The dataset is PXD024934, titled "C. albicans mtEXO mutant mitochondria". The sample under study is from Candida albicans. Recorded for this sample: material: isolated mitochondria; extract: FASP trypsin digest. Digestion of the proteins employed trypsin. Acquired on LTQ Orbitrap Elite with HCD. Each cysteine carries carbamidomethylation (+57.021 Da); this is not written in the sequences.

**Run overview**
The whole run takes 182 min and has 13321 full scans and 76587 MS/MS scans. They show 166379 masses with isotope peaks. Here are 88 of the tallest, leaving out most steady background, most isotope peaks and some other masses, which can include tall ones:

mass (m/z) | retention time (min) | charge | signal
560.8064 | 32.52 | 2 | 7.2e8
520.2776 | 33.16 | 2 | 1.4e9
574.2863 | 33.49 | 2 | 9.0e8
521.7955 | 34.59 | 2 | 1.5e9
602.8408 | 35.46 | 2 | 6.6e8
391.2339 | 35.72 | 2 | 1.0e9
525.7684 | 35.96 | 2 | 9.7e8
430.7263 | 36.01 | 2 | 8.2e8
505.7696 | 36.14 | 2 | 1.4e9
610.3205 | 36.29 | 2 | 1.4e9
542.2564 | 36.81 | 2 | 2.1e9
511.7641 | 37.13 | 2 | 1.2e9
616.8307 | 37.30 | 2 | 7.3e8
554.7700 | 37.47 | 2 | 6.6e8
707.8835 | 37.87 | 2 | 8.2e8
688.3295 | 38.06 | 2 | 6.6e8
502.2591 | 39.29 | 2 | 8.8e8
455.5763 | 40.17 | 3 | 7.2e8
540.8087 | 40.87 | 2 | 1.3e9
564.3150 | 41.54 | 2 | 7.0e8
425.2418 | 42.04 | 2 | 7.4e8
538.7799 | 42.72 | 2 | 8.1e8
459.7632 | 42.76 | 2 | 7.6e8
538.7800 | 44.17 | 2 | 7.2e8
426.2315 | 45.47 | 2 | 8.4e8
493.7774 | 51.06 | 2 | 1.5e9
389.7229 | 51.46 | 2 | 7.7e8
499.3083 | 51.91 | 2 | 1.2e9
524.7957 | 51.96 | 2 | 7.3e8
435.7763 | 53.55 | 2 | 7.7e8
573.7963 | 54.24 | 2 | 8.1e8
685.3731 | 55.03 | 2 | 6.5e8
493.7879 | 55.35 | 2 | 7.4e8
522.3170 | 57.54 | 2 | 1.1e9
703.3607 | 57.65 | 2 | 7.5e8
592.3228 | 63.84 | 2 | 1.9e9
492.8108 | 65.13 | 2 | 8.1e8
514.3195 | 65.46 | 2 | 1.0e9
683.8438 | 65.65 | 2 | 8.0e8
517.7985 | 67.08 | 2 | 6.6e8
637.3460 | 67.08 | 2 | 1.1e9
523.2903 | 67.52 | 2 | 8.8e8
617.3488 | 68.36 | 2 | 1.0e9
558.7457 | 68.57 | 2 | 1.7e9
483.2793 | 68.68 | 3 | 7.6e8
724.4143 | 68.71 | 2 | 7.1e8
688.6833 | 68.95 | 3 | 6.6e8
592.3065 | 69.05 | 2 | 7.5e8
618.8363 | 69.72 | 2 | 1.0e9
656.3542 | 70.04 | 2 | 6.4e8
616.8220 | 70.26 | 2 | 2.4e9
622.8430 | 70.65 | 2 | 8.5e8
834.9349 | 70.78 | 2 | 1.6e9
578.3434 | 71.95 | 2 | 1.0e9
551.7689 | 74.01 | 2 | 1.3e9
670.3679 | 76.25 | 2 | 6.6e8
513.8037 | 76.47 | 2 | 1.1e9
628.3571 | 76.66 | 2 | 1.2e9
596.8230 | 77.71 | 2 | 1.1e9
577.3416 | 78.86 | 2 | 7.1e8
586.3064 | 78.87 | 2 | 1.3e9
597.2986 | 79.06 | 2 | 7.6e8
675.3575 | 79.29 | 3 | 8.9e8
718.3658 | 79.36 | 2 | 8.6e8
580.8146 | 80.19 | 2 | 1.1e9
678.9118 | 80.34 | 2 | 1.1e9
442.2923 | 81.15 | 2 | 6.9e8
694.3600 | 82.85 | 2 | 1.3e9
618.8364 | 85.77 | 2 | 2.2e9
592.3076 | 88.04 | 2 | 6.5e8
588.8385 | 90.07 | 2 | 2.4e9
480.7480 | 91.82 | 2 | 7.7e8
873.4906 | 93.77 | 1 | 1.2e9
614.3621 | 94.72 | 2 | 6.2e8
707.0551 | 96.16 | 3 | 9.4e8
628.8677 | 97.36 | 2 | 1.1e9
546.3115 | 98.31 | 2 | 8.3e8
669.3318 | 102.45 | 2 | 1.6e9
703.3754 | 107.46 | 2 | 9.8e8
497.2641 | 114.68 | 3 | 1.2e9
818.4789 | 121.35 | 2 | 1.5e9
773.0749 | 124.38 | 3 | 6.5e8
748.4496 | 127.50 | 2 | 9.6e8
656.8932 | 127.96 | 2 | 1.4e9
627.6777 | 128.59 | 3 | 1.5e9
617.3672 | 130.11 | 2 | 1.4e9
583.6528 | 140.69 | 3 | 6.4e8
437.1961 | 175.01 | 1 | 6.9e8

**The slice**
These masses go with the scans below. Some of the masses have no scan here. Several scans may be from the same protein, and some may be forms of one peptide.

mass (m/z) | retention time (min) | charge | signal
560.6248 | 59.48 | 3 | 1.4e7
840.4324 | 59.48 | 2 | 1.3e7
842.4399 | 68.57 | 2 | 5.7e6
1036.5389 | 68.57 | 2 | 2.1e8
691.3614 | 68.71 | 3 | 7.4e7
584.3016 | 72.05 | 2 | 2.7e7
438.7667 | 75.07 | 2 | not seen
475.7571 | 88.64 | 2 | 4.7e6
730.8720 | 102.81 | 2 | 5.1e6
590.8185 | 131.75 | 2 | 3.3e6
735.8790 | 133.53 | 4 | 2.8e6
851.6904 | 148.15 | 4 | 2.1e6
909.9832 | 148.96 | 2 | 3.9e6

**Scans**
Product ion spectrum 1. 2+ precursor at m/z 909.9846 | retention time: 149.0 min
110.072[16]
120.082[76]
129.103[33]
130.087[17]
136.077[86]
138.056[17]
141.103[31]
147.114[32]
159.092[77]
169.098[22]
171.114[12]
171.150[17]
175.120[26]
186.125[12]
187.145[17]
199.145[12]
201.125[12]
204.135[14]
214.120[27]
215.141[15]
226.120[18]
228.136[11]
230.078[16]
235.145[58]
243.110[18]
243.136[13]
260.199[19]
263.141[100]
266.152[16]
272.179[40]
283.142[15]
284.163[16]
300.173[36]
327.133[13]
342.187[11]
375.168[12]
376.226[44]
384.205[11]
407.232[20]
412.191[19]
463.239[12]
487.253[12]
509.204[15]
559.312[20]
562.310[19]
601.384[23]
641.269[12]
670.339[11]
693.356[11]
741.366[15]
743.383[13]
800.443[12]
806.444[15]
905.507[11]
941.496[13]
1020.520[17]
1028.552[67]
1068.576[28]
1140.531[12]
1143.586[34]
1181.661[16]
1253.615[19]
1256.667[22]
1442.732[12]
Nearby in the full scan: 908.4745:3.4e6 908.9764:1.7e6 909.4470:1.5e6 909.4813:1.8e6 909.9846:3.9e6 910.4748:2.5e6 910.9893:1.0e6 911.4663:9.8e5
Peptide matches: {"VYLWIDPDTNPMLLK selected as M+1": "99%"}
From: SED5-binding protein 3 (CAALFM_C203410WA, A0A1D8PGX7)
Identified fragments:
110.072[16] ?
120.082[76] ?
129.103[33] y(1)-H2O
130.087[17] y(1)-NH3
136.077[86] immonium Y
138.056[17] ?
141.103[31] ?
147.114[32] y(1)
159.092[77] immonium W
169.098[22] ?
171.114[12] ?
171.150[17] ?
175.120[26] ?
186.125[12] ?
187.145[17] ?
199.145[12] ?
201.125[12] ?
204.135[14] ?
214.120[27] ?
215.141[15] ?
226.120[18] ?
228.136[11] ?
230.078[16] ?
235.145[58] a(2)
243.110[18] ?
243.136[13] ?
260.199[19] y(2)
263.141[100] b(2)
266.152[16] ?
272.179[40] internal LW-CO
283.142[15] ?
284.163[16] ?
300.173[36] internal LW
327.133[13] ?
342.187[11] internal PML
375.168[12] ?
376.226[44] b(3)
384.205[11] ?
407.232[20] ?
412.191[19] ?
463.239[12] internal YLW
487.253[12] ?
509.204[15] ?
559.312[20] ?
562.310[19] b(4)
601.384[23] y(5)
641.269[12] ?
670.339[11] ?
693.356[11] ?
741.366[15] ?
743.383[13] ?
800.443[12] ?
806.444[15] ?
905.507[11] ?
941.496[13] ?
1020.520[17] ?
1028.552[67] y(9)
1068.576[28] ?
1140.531[12] ?
1143.586[34] y(10)
1181.661[16] ?
1253.615[19] ?
1256.667[22] y(11)
1442.732[12] ?

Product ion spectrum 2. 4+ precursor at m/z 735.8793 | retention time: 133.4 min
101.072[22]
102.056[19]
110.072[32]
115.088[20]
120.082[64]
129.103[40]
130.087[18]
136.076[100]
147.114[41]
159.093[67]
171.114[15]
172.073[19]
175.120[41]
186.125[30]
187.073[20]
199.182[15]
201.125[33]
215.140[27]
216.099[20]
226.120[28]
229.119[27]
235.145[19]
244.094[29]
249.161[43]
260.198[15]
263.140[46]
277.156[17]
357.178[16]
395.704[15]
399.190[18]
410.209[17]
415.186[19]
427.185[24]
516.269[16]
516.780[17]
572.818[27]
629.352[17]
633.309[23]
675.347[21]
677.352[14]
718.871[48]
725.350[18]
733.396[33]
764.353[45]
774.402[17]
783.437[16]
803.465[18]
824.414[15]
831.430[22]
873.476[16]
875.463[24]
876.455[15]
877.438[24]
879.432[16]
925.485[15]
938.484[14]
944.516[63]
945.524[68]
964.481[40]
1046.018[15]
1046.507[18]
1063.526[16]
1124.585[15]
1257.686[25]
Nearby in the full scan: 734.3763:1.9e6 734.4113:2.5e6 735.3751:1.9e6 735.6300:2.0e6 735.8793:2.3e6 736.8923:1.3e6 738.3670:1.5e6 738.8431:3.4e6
Peptide matches: {"NRPTSPHLQIYEPQLTWIMSSFHR selected as M+2": "90%"}
From: Uncharacterized protein (CAALFM_C201690WA, Q5ALU6)
Identified fragments:
101.072[22] immonium Q
102.056[19] immonium E
110.072[32] immonium H
115.088[20] ?
120.082[64] immonium F
129.103[40] ?
130.087[18] ?
136.076[100] immonium Y
147.114[41] ?
159.093[67] immonium W
171.114[15] ?
172.073[19] ?
175.120[41] y(1)
186.125[30] ?
187.073[20] ?
199.182[15] ?
201.125[33] ?
215.140[27] ?
216.099[20] ?
226.120[28] ?
229.119[27] ?
235.145[19] ?
244.094[29] ?
249.161[43] ?
260.198[15] ?
263.140[46] ?
277.156[17] ?
357.178[16] ?
395.704[15] b(7)++
399.190[18] ?
410.209[17] ?
415.186[19] ?
427.185[24] ?
516.269[16] b(9)++
516.780[17] ?
572.818[27] b(10)++
629.352[17] ?
633.309[23] y(5)
675.347[21] ?
677.352[14] ?
718.871[48] b(12)++
725.350[18] ?
733.396[33] ?
764.353[45] y(6)
774.402[17] ?
783.437[16] ?
803.465[18] ?
824.414[15] ?
831.430[22] b(14)++
873.476[16] ?
875.463[24] ?
876.455[15] b(22)+++
877.438[24] y(7)
879.432[16] ?
925.485[15] ?
938.484[14] b(16)++
944.516[63] ?
945.524[68] ?
964.481[40] ?
1046.018[15] ?
1046.507[18] y(8)-NH3
1063.526[16] y(8)
1124.585[15] ?
1257.686[25] ?

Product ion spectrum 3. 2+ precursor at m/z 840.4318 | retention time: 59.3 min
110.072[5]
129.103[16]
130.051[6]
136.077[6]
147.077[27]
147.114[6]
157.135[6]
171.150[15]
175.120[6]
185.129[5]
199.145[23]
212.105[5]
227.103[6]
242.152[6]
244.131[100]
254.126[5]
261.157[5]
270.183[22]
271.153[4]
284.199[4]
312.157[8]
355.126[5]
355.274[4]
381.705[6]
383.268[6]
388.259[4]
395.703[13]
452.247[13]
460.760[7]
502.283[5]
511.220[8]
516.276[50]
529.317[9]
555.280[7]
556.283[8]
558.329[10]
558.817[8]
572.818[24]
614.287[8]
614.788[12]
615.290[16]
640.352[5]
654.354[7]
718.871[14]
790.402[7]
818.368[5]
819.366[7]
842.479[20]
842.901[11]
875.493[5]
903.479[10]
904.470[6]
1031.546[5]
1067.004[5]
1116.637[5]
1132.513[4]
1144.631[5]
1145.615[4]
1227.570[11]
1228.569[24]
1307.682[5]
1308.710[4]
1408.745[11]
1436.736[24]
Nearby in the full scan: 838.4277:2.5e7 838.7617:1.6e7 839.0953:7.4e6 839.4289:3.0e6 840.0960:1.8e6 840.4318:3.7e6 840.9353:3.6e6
Peptide matches: {"NRPTSPHLQIYEPQ": "99%"}
From: Uncharacterized protein (CAALFM_C201690WA, Q5ALU6)
Identified fragments:
110.072[5] immonium H
129.103[16] ?
130.051[6] y(1)-NH3
136.077[6] immonium Y
147.077[27] y(1)
147.114[6] ?
157.135[6] ?
171.150[15] ?
175.120[6] ?
185.129[5] ?
199.145[23] ?
212.105[5] ?
227.103[6] y(2)-NH3
242.152[6] internal LQ
244.131[100] y(2)
254.126[5] b(2)-NH3
261.157[5] ?
270.183[22] ?
271.153[4] b(2)
284.199[4] ?
312.157[8] ?
355.126[5] ?
355.274[4] ?
381.705[6] ?
383.268[6] ?
388.259[4] ?
395.703[13] b(7)++
452.247[13] b(8)++
460.760[7] ?
502.283[5] ?
511.220[8] ?
516.276[50] b(9)++
529.317[9] ?
555.280[7] ?
556.283[8] b(5)
558.329[10] ?
558.817[8] ?
572.818[24] b(10)++
614.287[8] ?
614.788[12] ?
615.290[16] ?
640.352[5] ?
654.354[7] b(11)++
718.871[14] b(12)++
790.402[7] b(7)
818.368[5] ?
819.366[7] ?
842.479[20] ?
842.901[11] ?
875.493[5] a(8)
903.479[10] b(8)
904.470[6] ?
1031.546[5] b(9)
1067.004[5] ?
1116.637[5] a(10)
1132.513[4] ?
1144.631[5] b(10)
1145.615[4] ?
1227.570[11] ?
1228.569[24] ?
1307.682[5] b(11)
1308.710[4] ?
1408.745[11] a(12)
1436.736[24] b(12)

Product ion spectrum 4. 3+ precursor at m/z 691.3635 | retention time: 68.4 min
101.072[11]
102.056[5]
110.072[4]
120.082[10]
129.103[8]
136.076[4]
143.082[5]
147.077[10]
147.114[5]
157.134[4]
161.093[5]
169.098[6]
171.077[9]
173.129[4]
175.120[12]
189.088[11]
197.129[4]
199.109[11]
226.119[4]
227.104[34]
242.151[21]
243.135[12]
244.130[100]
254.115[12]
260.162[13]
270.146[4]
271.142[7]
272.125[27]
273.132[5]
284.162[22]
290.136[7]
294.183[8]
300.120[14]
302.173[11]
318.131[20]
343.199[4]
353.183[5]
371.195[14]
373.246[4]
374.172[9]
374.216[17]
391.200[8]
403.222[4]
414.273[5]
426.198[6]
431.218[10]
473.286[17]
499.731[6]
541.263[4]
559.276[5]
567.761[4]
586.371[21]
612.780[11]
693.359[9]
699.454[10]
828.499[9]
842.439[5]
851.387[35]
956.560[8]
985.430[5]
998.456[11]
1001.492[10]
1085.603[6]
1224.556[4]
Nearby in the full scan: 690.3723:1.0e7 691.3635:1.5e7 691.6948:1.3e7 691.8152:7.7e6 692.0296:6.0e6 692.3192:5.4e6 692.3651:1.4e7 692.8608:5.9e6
Peptide matches: {"TSTVPATSNQEQEILVAQR": "99%"}
From: Uncharacterized protein (CAALFM_C201690WA, Q5ALU6)
Identified fragments:
101.072[11] immonium Q
102.056[5] immonium E
110.072[4] ?
120.082[10] ?
129.103[8] ?
136.076[4] ?
143.082[5] ?
147.077[10] ?
147.114[5] ?
157.134[4] ?
161.093[5] a(2)
169.098[6] ?
171.077[9] b(2)-H2O
173.129[4] ?
175.120[12] y(1)
189.088[11] b(2)
197.129[4] ?
199.109[11] ?
226.119[4] ?
227.104[34] ?
242.151[21] ?
243.135[12] ?
244.130[100] ?
254.115[12] ?
260.162[13] ?
270.146[4] internal PAT
271.142[7] ?
272.125[27] b(3)-H2O
273.132[5] ?
284.162[22] ?
290.136[7] b(3)
294.183[8] ?
300.120[14] ?
302.173[11] ?
318.131[20] ?
343.199[4] ?
353.183[5] ?
371.195[14] b(4)-H2O
373.246[4] ?
374.172[9] internal ATSN
374.216[17] y(3)
391.200[8] ?
403.222[4] ?
414.273[5] ?
426.198[6] ?
431.218[10] ?
473.286[17] y(4)
499.731[6] ?
541.263[4] ?
559.276[5] ?
567.761[4] ?
586.371[21] y(5)
612.780[11] ?
693.359[9] ?
699.454[10] y(6)
828.499[9] y(7)
842.439[5] y(15)++
851.387[35] ?
956.560[8] y(8)
985.430[5] ?
998.456[11] ?
1001.492[10] ?
1085.603[6] y(9)
1224.556[4] ?

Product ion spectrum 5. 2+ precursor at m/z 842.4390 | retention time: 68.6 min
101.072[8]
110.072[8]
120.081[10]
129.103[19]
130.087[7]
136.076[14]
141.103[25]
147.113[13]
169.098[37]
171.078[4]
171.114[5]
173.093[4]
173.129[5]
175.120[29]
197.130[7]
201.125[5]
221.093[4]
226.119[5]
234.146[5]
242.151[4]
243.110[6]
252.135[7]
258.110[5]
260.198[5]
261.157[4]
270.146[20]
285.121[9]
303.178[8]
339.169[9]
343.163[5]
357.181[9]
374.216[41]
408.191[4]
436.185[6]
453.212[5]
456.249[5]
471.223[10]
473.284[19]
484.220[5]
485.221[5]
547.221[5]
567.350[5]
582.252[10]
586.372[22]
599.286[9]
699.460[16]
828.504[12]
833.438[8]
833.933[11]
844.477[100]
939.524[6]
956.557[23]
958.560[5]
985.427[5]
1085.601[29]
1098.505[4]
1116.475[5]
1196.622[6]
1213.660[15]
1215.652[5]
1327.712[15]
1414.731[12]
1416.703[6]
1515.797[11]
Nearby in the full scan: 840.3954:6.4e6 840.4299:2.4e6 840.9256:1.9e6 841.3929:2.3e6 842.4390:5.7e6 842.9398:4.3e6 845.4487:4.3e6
Compared with scan 4, this peptide measures about 388.21 Da lighter. The peaks in common include scan 4's y(1), y(3), y(4), y(5), y(6), y(7), y(8) and y(9).
Peptide matches: {"PATSNQEQEILVAQR": "99%"}
From: Uncharacterized protein (CAALFM_C201690WA, Q5ALU6)
Identified fragments:
101.072[8] immonium Q
110.072[8] ?
120.081[10] ?
129.103[19] ?
130.087[7] ?
136.076[14] ?
141.103[25] a(2)
147.113[13] ?
169.098[37] b(2)
171.078[4] ?
171.114[5] internal VA
173.093[4] internal AT
173.129[5] ?
175.120[29] y(1)
197.130[7] ?
201.125[5] ?
221.093[4] ?
226.119[5] ?
234.146[5] ?
242.151[4] a(3)
243.110[6] internal NQ
252.135[7] b(3)-H2O
258.110[5] internal QE
260.198[5] ?
261.157[4] ?
270.146[20] b(3)
285.121[9] ?
303.178[8] y(2)
339.169[9] b(4)-H2O
343.163[5] ?
357.181[9] b(4)
374.216[41] y(3)
408.191[4] ?
436.185[6] ?
453.212[5] b(5)-H2O
456.249[5] ?
471.223[10] b(5)
473.284[19] y(4)
484.220[5] ?
485.221[5] ?
547.221[5] ?
567.350[5] ?
582.252[10] b(6)-NH3
586.372[22] y(5)
599.286[9] b(6)
699.460[16] y(6)
828.504[12] y(7)
833.438[8] precursor-H2O++
833.933[11] precursor-NH3++
844.477[100] ?
939.524[6] y(8)-NH3
956.557[23] y(8)
958.560[5] ?
985.427[5] b(9)
1085.601[29] y(9)
1098.505[4] b(10)
1116.475[5] ?
1196.622[6] y(10)-NH3
1213.660[15] y(10)
1215.652[5] ?
1327.712[15] y(11)
1414.731[12] y(12)
1416.703[6] ?
1515.797[11] y(13)

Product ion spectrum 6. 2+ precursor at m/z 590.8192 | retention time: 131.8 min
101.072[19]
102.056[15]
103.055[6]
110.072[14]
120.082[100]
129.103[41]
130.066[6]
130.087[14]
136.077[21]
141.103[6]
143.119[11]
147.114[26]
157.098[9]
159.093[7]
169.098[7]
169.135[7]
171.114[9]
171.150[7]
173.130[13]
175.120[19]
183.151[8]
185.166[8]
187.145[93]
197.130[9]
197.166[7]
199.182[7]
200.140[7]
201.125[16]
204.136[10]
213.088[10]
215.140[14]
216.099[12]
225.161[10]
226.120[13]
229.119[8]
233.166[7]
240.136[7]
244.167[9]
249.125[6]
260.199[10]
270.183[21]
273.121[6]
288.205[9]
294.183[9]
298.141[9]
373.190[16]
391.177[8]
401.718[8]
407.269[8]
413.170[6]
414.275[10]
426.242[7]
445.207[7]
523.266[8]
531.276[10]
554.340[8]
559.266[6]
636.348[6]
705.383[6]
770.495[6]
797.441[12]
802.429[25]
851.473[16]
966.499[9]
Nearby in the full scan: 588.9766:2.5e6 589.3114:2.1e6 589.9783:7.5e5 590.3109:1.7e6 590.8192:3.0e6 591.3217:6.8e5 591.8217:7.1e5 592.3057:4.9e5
Peptide matches: {"TIDPAEFLFK": "99%"}
From: SED5-binding protein 3 (CAALFM_C203410WA, A0A1D8PGX7)
Identified fragments:
101.072[19] ?
102.056[15] immonium E
103.055[6] ?
110.072[14] ?
120.082[100] immonium F
129.103[41] y(1)-H2O
130.066[6] ?
130.087[14] y(1)-NH3
136.077[21] ?
141.103[6] ?
143.119[11] ?
147.114[26] y(1)
157.098[9] ?
159.093[7] ?
169.098[7] ?
169.135[7] ?
171.114[9] ?
171.150[7] ?
173.130[13] ?
175.120[19] ?
183.151[8] ?
185.166[8] ?
187.145[93] a(2)
197.130[9] b(2)-H2O
197.166[7] ?
199.182[7] ?
200.140[7] ?
201.125[16] ?
204.136[10] ?
213.088[10] ?
215.140[14] b(2)
216.099[12] ?
225.161[10] ?
226.120[13] ?
229.119[8] ?
233.166[7] ?
240.136[7] ?
244.167[9] ?
249.125[6] ?
260.199[10] ?
270.183[21] ?
273.121[6] ?
288.205[9] ?
294.183[9] y(2)
298.141[9] internal PAE
373.190[16] ?
391.177[8] ?
401.718[8] ?
407.269[8] y(3)
413.170[6] internal DPAE
414.275[10] ?
426.242[7] y(7)++
445.207[7] ?
523.266[8] ?
531.276[10] ?
554.340[8] y(4)
559.266[6] ?
636.348[6] ?
705.383[6] ?
770.495[6] ?
797.441[12] ?
802.429[25] ?
851.473[16] y(7)
966.499[9] y(8)

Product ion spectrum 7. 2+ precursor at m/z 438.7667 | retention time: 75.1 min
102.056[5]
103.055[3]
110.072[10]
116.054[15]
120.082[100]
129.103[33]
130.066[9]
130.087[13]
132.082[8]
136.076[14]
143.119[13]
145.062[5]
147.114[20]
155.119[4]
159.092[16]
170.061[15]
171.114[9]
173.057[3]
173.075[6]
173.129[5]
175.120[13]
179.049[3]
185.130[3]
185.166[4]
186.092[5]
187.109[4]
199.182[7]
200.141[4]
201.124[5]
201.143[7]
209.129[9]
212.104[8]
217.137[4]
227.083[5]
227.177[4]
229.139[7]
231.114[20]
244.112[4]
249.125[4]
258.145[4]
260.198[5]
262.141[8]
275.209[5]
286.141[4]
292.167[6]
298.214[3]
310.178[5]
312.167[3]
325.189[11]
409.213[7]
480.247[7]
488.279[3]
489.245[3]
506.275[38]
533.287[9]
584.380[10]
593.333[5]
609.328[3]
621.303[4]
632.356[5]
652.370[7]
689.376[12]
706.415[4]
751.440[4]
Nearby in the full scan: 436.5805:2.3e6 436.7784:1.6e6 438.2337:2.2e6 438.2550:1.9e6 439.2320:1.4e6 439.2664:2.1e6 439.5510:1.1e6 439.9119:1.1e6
Peptide matches: {"VAIIAFDK": "99%"}
From: SED5-binding protein 3 (CAALFM_C203410WA, A0A1D8PGX7)
Identified fragments:
102.056[5] ?
103.055[3] ?
110.072[10] ?
116.054[15] ?
120.082[100] immonium F
129.103[33] y(1)-H2O
130.066[9] ?
130.087[13] y(1)-NH3
132.082[8] ?
136.076[14] ?
143.119[13] a(2)
145.062[5] ?
147.114[20] y(1)
155.119[4] ?
159.092[16] ?
170.061[15] ?
171.114[9] b(2)
173.057[3] ?
173.075[6] ?
173.129[5] ?
175.120[13] ?
179.049[3] ?
185.130[3] ?
185.166[4] ?
186.092[5] ?
187.109[4] ?
199.182[7] ?
200.141[4] ?
201.124[5] ?
201.143[7] ?
209.129[9] ?
212.104[8] ?
217.137[4] ?
227.083[5] ?
227.177[4] ?
229.139[7] ?
231.114[20] ?
244.112[4] ?
249.125[4] ?
258.145[4] ?
260.198[5] ?
262.141[8] y(2)
275.209[5] ?
286.141[4] ?
292.167[6] ?
298.214[3] internal AII
310.178[5] ?
312.167[3] ?
325.189[11] ?
409.213[7] y(3)
480.247[7] y(4)
488.279[3] ?
489.245[3] ?
506.275[38] ?
533.287[9] ?
584.380[10] ?
593.333[5] y(5)
609.328[3] ?
621.303[4] ?
632.356[5] ?
652.370[7] ?
689.376[12] ?
706.415[4] y(6)
751.440[4] ?

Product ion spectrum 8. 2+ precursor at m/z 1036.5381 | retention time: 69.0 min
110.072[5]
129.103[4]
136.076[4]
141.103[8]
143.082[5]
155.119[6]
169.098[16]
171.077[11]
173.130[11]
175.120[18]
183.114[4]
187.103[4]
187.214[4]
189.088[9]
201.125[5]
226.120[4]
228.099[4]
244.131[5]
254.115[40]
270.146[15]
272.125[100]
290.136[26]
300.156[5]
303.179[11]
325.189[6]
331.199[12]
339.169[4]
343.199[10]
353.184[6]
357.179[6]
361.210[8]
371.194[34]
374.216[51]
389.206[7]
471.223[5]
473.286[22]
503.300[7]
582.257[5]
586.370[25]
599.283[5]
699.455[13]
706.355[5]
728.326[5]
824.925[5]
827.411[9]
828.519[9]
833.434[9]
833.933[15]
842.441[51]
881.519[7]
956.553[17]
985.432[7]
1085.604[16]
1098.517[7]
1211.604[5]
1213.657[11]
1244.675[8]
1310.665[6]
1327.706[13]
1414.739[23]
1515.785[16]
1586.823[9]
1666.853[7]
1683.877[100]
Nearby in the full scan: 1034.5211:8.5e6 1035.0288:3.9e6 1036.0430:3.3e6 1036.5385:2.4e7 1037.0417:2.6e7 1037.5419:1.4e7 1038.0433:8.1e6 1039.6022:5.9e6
The same neutral mass as scan 4, at another charge. Shared peaks include scan 4's y(1), y(3), y(4), y(5), y(6), y(8), y(9) and y(15)++.
Peptide matches: {"TSTVPATSNQEQEILVAQR": "99%"}
From: Uncharacterized protein (CAALFM_C201690WA, Q5ALU6)
Identified fragments:
110.072[5] ?
129.103[4] ?
136.076[4] ?
141.103[8] internal PA-CO
143.082[5] ?
155.119[6] ?
169.098[16] internal PA
171.077[11] b(2)-H2O
173.130[11] internal TV-CO
175.120[18] y(1)
183.114[4] internal TV-H2O
187.103[4] ?
187.214[4] ?
189.088[9] b(2)
201.125[5] internal TV
226.120[4] ?
228.099[4] ?
244.131[5] ?
254.115[40] ?
270.146[15] internal PAT
272.125[100] b(3)-H2O
290.136[26] b(3)
300.156[5] ?
303.179[11] y(2)
325.189[6] ?
331.199[12] ?
339.169[4] ?
343.199[10] ?
353.184[6] ?
357.179[6] internal PATS
361.210[8] a(4)
371.194[34] b(4)-H2O
374.216[51] y(3)
389.206[7] b(4)
471.223[5] internal PATSN
473.286[22] y(4)
503.300[7] ?
582.257[5] ?
586.370[25] y(5)
599.283[5] internal PATSNQ
699.455[13] y(6)
706.355[5] ?
728.326[5] ?
824.925[5] ?
827.411[9] ?
828.519[9] ?
833.434[9] y(15)-H2O++
833.933[15] y(15)-NH3++
842.441[51] y(15)++
881.519[7] ?
956.553[17] y(8)
985.432[7] ?
1085.604[16] y(9)
1098.517[7] b(11)-H2O
1211.604[5] ?
1213.657[11] y(10)
1244.675[8] ?
1310.665[6] ?
1327.706[13] y(11)
1414.739[23] y(12)
1515.785[16] y(13)
1586.823[9] y(14)
1666.853[7] y(15)-NH3
1683.877[100] y(15)

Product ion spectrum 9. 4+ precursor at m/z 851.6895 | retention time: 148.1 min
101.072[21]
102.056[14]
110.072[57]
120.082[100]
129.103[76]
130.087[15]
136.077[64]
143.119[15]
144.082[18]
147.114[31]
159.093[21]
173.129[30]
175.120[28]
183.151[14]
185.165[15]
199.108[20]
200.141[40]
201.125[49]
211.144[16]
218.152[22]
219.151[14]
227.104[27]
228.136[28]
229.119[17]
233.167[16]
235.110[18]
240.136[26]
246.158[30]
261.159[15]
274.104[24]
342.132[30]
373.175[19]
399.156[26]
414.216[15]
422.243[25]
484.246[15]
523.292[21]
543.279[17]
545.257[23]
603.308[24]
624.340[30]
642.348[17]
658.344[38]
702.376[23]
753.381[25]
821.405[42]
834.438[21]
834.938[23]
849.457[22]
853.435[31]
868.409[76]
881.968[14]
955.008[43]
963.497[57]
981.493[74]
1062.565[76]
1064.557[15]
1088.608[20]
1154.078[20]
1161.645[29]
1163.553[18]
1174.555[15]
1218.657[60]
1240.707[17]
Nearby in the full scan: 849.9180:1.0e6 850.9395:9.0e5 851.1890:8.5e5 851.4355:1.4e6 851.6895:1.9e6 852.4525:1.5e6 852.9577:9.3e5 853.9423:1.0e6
Peptide matches: {"LMYHLYPALVELHSLQPEDGILDETTGFAK selected as M+3": "90%"}
From: SED5-binding protein 3 (CAALFM_C203410WA, A0A1D8PGX7)
Identified fragments:
101.072[21] immonium Q
102.056[14] immonium E
110.072[57] immonium H
120.082[100] immonium F
129.103[76] y(1)-H2O
130.087[15] y(1)-NH3
136.077[64] immonium Y
143.119[15] ?
144.082[18] ?
147.114[31] y(1)
159.093[21] ?
173.129[30] ?
175.120[28] ?
183.151[14] ?
185.165[15] ?
199.108[20] internal PE-CO
200.141[40] y(2)-H2O
201.125[49] y(2)-NH3
211.144[16] ?
218.152[22] y(2)
219.151[14] ?
227.104[27] internal PE
228.136[28] ?
229.119[17] internal VE
233.167[16] ?
235.110[18] ?
240.136[26] ?
246.158[30] ?
261.159[15] ?
274.104[24] ?
342.132[30] internal PED
373.175[19] ?
399.156[26] internal PEDG
414.216[15] internal YHL
422.243[25] y(4)
484.246[15] ?
523.292[21] y(5)
543.279[17] ?
545.257[23] b(4)
603.308[24] ?
624.340[30] y(6)
642.348[17] ?
658.344[38] b(5)
702.376[23] ?
753.381[25] y(7)
821.405[42] b(6)
834.438[21] b(14)++
834.938[23] b(14)++ isotope
849.457[22] ?
853.435[31] ?
868.409[76] y(8)
881.968[14] b(15)-H2O++
955.008[43] b(16)++
963.497[57] ?
981.493[74] y(9)
1062.565[76] ?
1064.557[15] ?
1088.608[20] ?
1154.078[20] b(20)++
1161.645[29] ?
1163.553[18] ?
1174.555[15] ?
1218.657[60] ?
1240.707[17] ?

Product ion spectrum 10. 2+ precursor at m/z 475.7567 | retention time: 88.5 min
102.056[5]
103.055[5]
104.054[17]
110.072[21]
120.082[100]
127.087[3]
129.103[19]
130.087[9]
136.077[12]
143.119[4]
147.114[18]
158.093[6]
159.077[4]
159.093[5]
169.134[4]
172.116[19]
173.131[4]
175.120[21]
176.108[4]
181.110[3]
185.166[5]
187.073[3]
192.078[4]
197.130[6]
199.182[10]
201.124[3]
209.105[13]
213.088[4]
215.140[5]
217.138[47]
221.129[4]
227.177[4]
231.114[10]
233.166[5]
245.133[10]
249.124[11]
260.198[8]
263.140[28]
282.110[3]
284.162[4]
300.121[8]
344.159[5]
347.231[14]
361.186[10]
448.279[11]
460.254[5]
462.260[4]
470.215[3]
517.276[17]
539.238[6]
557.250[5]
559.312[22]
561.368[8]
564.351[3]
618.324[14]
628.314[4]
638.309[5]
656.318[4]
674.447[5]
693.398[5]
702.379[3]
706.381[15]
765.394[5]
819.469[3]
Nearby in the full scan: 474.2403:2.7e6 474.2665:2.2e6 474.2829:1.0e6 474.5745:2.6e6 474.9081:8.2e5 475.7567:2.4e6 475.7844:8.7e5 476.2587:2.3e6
Peptide matches: {"MLFPDSLK": "99%"}
From: SED5-binding protein 3 (CAALFM_C203410WA, A0A1D8PGX7)
Identified fragments:
102.056[5] ?
103.055[5] ?
104.054[17] immonium M
110.072[21] ?
120.082[100] immonium F
127.087[3] ?
129.103[19] y(1)-H2O
130.087[9] y(1)-NH3
136.077[12] ?
143.119[4] ?
147.114[18] y(1)
158.093[6] ?
159.077[4] ?
159.093[5] ?
169.134[4] ?
172.116[19] ?
173.131[4] internal SL-CO
175.120[21] ?
176.108[4] ?
181.110[3] ?
185.166[5] ?
187.073[3] ?
192.078[4] ?
197.130[6] ?
199.182[10] ?
201.124[3] internal SL
209.105[13] ?
213.088[4] internal PD
215.140[5] ?
217.138[47] a(2)
221.129[4] ?
227.177[4] ?
231.114[10] ?
233.166[5] ?
245.133[10] b(2)
249.124[11] ?
260.198[8] y(2)
263.140[28] ?
282.110[3] internal PDS-H2O
284.162[4] ?
300.121[8] internal PDS
344.159[5] ?
347.231[14] y(3)
361.186[10] ?
448.279[11] ?
460.254[5] ?
462.260[4] y(4)
470.215[3] ?
517.276[17] ?
539.238[6] ?
557.250[5] ?
559.312[22] y(5)
561.368[8] ?
564.351[3] ?
618.324[14] ?
628.314[4] ?
638.309[5] ?
656.318[4] ?
674.447[5] ?
693.398[5] ?
702.379[3] ?
706.381[15] y(6)
765.394[5] ?
819.469[3] y(7)

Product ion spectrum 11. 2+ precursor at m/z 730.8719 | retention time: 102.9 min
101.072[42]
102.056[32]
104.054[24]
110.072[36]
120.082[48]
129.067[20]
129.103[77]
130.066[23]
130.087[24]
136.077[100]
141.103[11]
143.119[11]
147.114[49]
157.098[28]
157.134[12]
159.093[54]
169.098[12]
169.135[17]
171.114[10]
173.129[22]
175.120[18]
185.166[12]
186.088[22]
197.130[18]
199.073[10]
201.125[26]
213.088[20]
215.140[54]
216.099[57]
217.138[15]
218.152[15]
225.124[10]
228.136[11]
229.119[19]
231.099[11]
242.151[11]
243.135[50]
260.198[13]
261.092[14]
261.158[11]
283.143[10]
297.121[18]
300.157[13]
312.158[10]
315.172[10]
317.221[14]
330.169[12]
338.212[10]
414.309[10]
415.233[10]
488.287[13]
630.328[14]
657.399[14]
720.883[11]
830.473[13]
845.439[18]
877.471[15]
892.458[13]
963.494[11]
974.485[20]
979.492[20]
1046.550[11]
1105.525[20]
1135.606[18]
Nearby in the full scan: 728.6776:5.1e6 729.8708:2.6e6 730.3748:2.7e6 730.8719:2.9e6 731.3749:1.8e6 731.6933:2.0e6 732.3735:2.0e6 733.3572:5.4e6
Peptide matches: {"ELLMEDELGNAVK": "99%"}
From: SED5-binding protein 3 (CAALFM_C203410WA, A0A1D8PGX7)
Identified fragments:
101.072[42] ?
102.056[32] a(1)
104.054[24] immonium M
110.072[36] ?
120.082[48] ?
129.067[20] ?
129.103[77] y(1)-H2O
130.066[23] ?
130.087[24] y(1)-NH3
136.077[100] ?
141.103[11] ?
143.119[11] ?
147.114[49] y(1)
157.098[28] ?
157.134[12] ?
159.093[54] ?
169.098[12] ?
169.135[17] ?
171.114[10] ?
173.129[22] ?
175.120[18] ?
185.166[12] ?
186.088[22] ?
197.130[18] ?
199.073[10] ?
201.125[26] ?
213.088[20] ?
215.140[54] a(2)
216.099[57] ?
217.138[15] ?
218.152[15] ?
225.124[10] b(2)-H2O
228.136[11] ?
229.119[19] ?
231.099[11] ?
242.151[11] ?
243.135[50] b(2)
260.198[13] ?
261.092[14] ?
261.158[11] ?
283.143[10] ?
297.121[18] ?
300.157[13] internal ELG
312.158[10] ?
315.172[10] ?
317.221[14] y(3)
330.169[12] ?
338.212[10] b(3)-H2O
414.309[10] ?
415.233[10] ?
488.287[13] y(5)
630.328[14] ?
657.399[14] ?
720.883[11] ?
830.473[13] ?
845.439[18] y(8)
877.471[15] ?
892.458[13] ?
963.494[11] ?
974.485[20] y(9)
979.492[20] ?
1046.550[11] ?
1105.525[20] y(10)
1135.606[18] ?

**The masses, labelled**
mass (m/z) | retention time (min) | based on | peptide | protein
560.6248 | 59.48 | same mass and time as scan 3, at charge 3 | NRPTSPHLQIYEPQ | Uncharacterized protein (Q5ALU6)
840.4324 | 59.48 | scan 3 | NRPTSPHLQIYEPQ | Uncharacterized protein (Q5ALU6)
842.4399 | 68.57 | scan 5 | PATSNQEQEILVAQR | Uncharacterized protein (Q5ALU6)
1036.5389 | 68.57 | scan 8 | TSTVPATSNQEQEILVAQR | Uncharacterized protein (Q5ALU6)
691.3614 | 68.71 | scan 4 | TSTVPATSNQEQEILVAQR | Uncharacterized protein (Q5ALU6)
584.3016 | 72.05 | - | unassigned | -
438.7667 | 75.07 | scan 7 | VAIIAFDK | SED5-binding protein 3 (A0A1D8PGX7)
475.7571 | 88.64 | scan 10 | MLFPDSLK | SED5-binding protein 3 (A0A1D8PGX7)
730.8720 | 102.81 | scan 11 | ELLMEDELGNAVK | SED5-binding protein 3 (A0A1D8PGX7)
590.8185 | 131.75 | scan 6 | TIDPAEFLFK | SED5-binding protein 3 (A0A1D8PGX7)
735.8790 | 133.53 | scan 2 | NRPTSPHLQIYEPQLTWIMSSFHR selected as M+2 | Uncharacterized protein (Q5ALU6)
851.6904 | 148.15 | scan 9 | LMYHLYPALVELHSLQPEDGILDETTGFAK selected as M+3 | SED5-binding protein 3 (A0A1D8PGX7)
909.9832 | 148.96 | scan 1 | VYLWIDPDTNPMLLK selected as M+1 | SED5-binding protein 3 (A0A1D8PGX7)

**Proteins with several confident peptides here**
- Scans 1, 6, 7, 9, 10 and 11: 6 peptides of SED5-binding protein 3 (CAALFM_C203410WA, A0A1D8PGX7). These scans cover residues 399-406, 762-769, 810-839, 864-878 and 937-959 of its 1011 residues.
- Scans 2, 3, 4, 5 and 8: 4 peptides of Uncharacterized protein (CAALFM_C201690WA, Q5ALU6). These scans cover residues 32-50 and 52-75 of its 176 residues.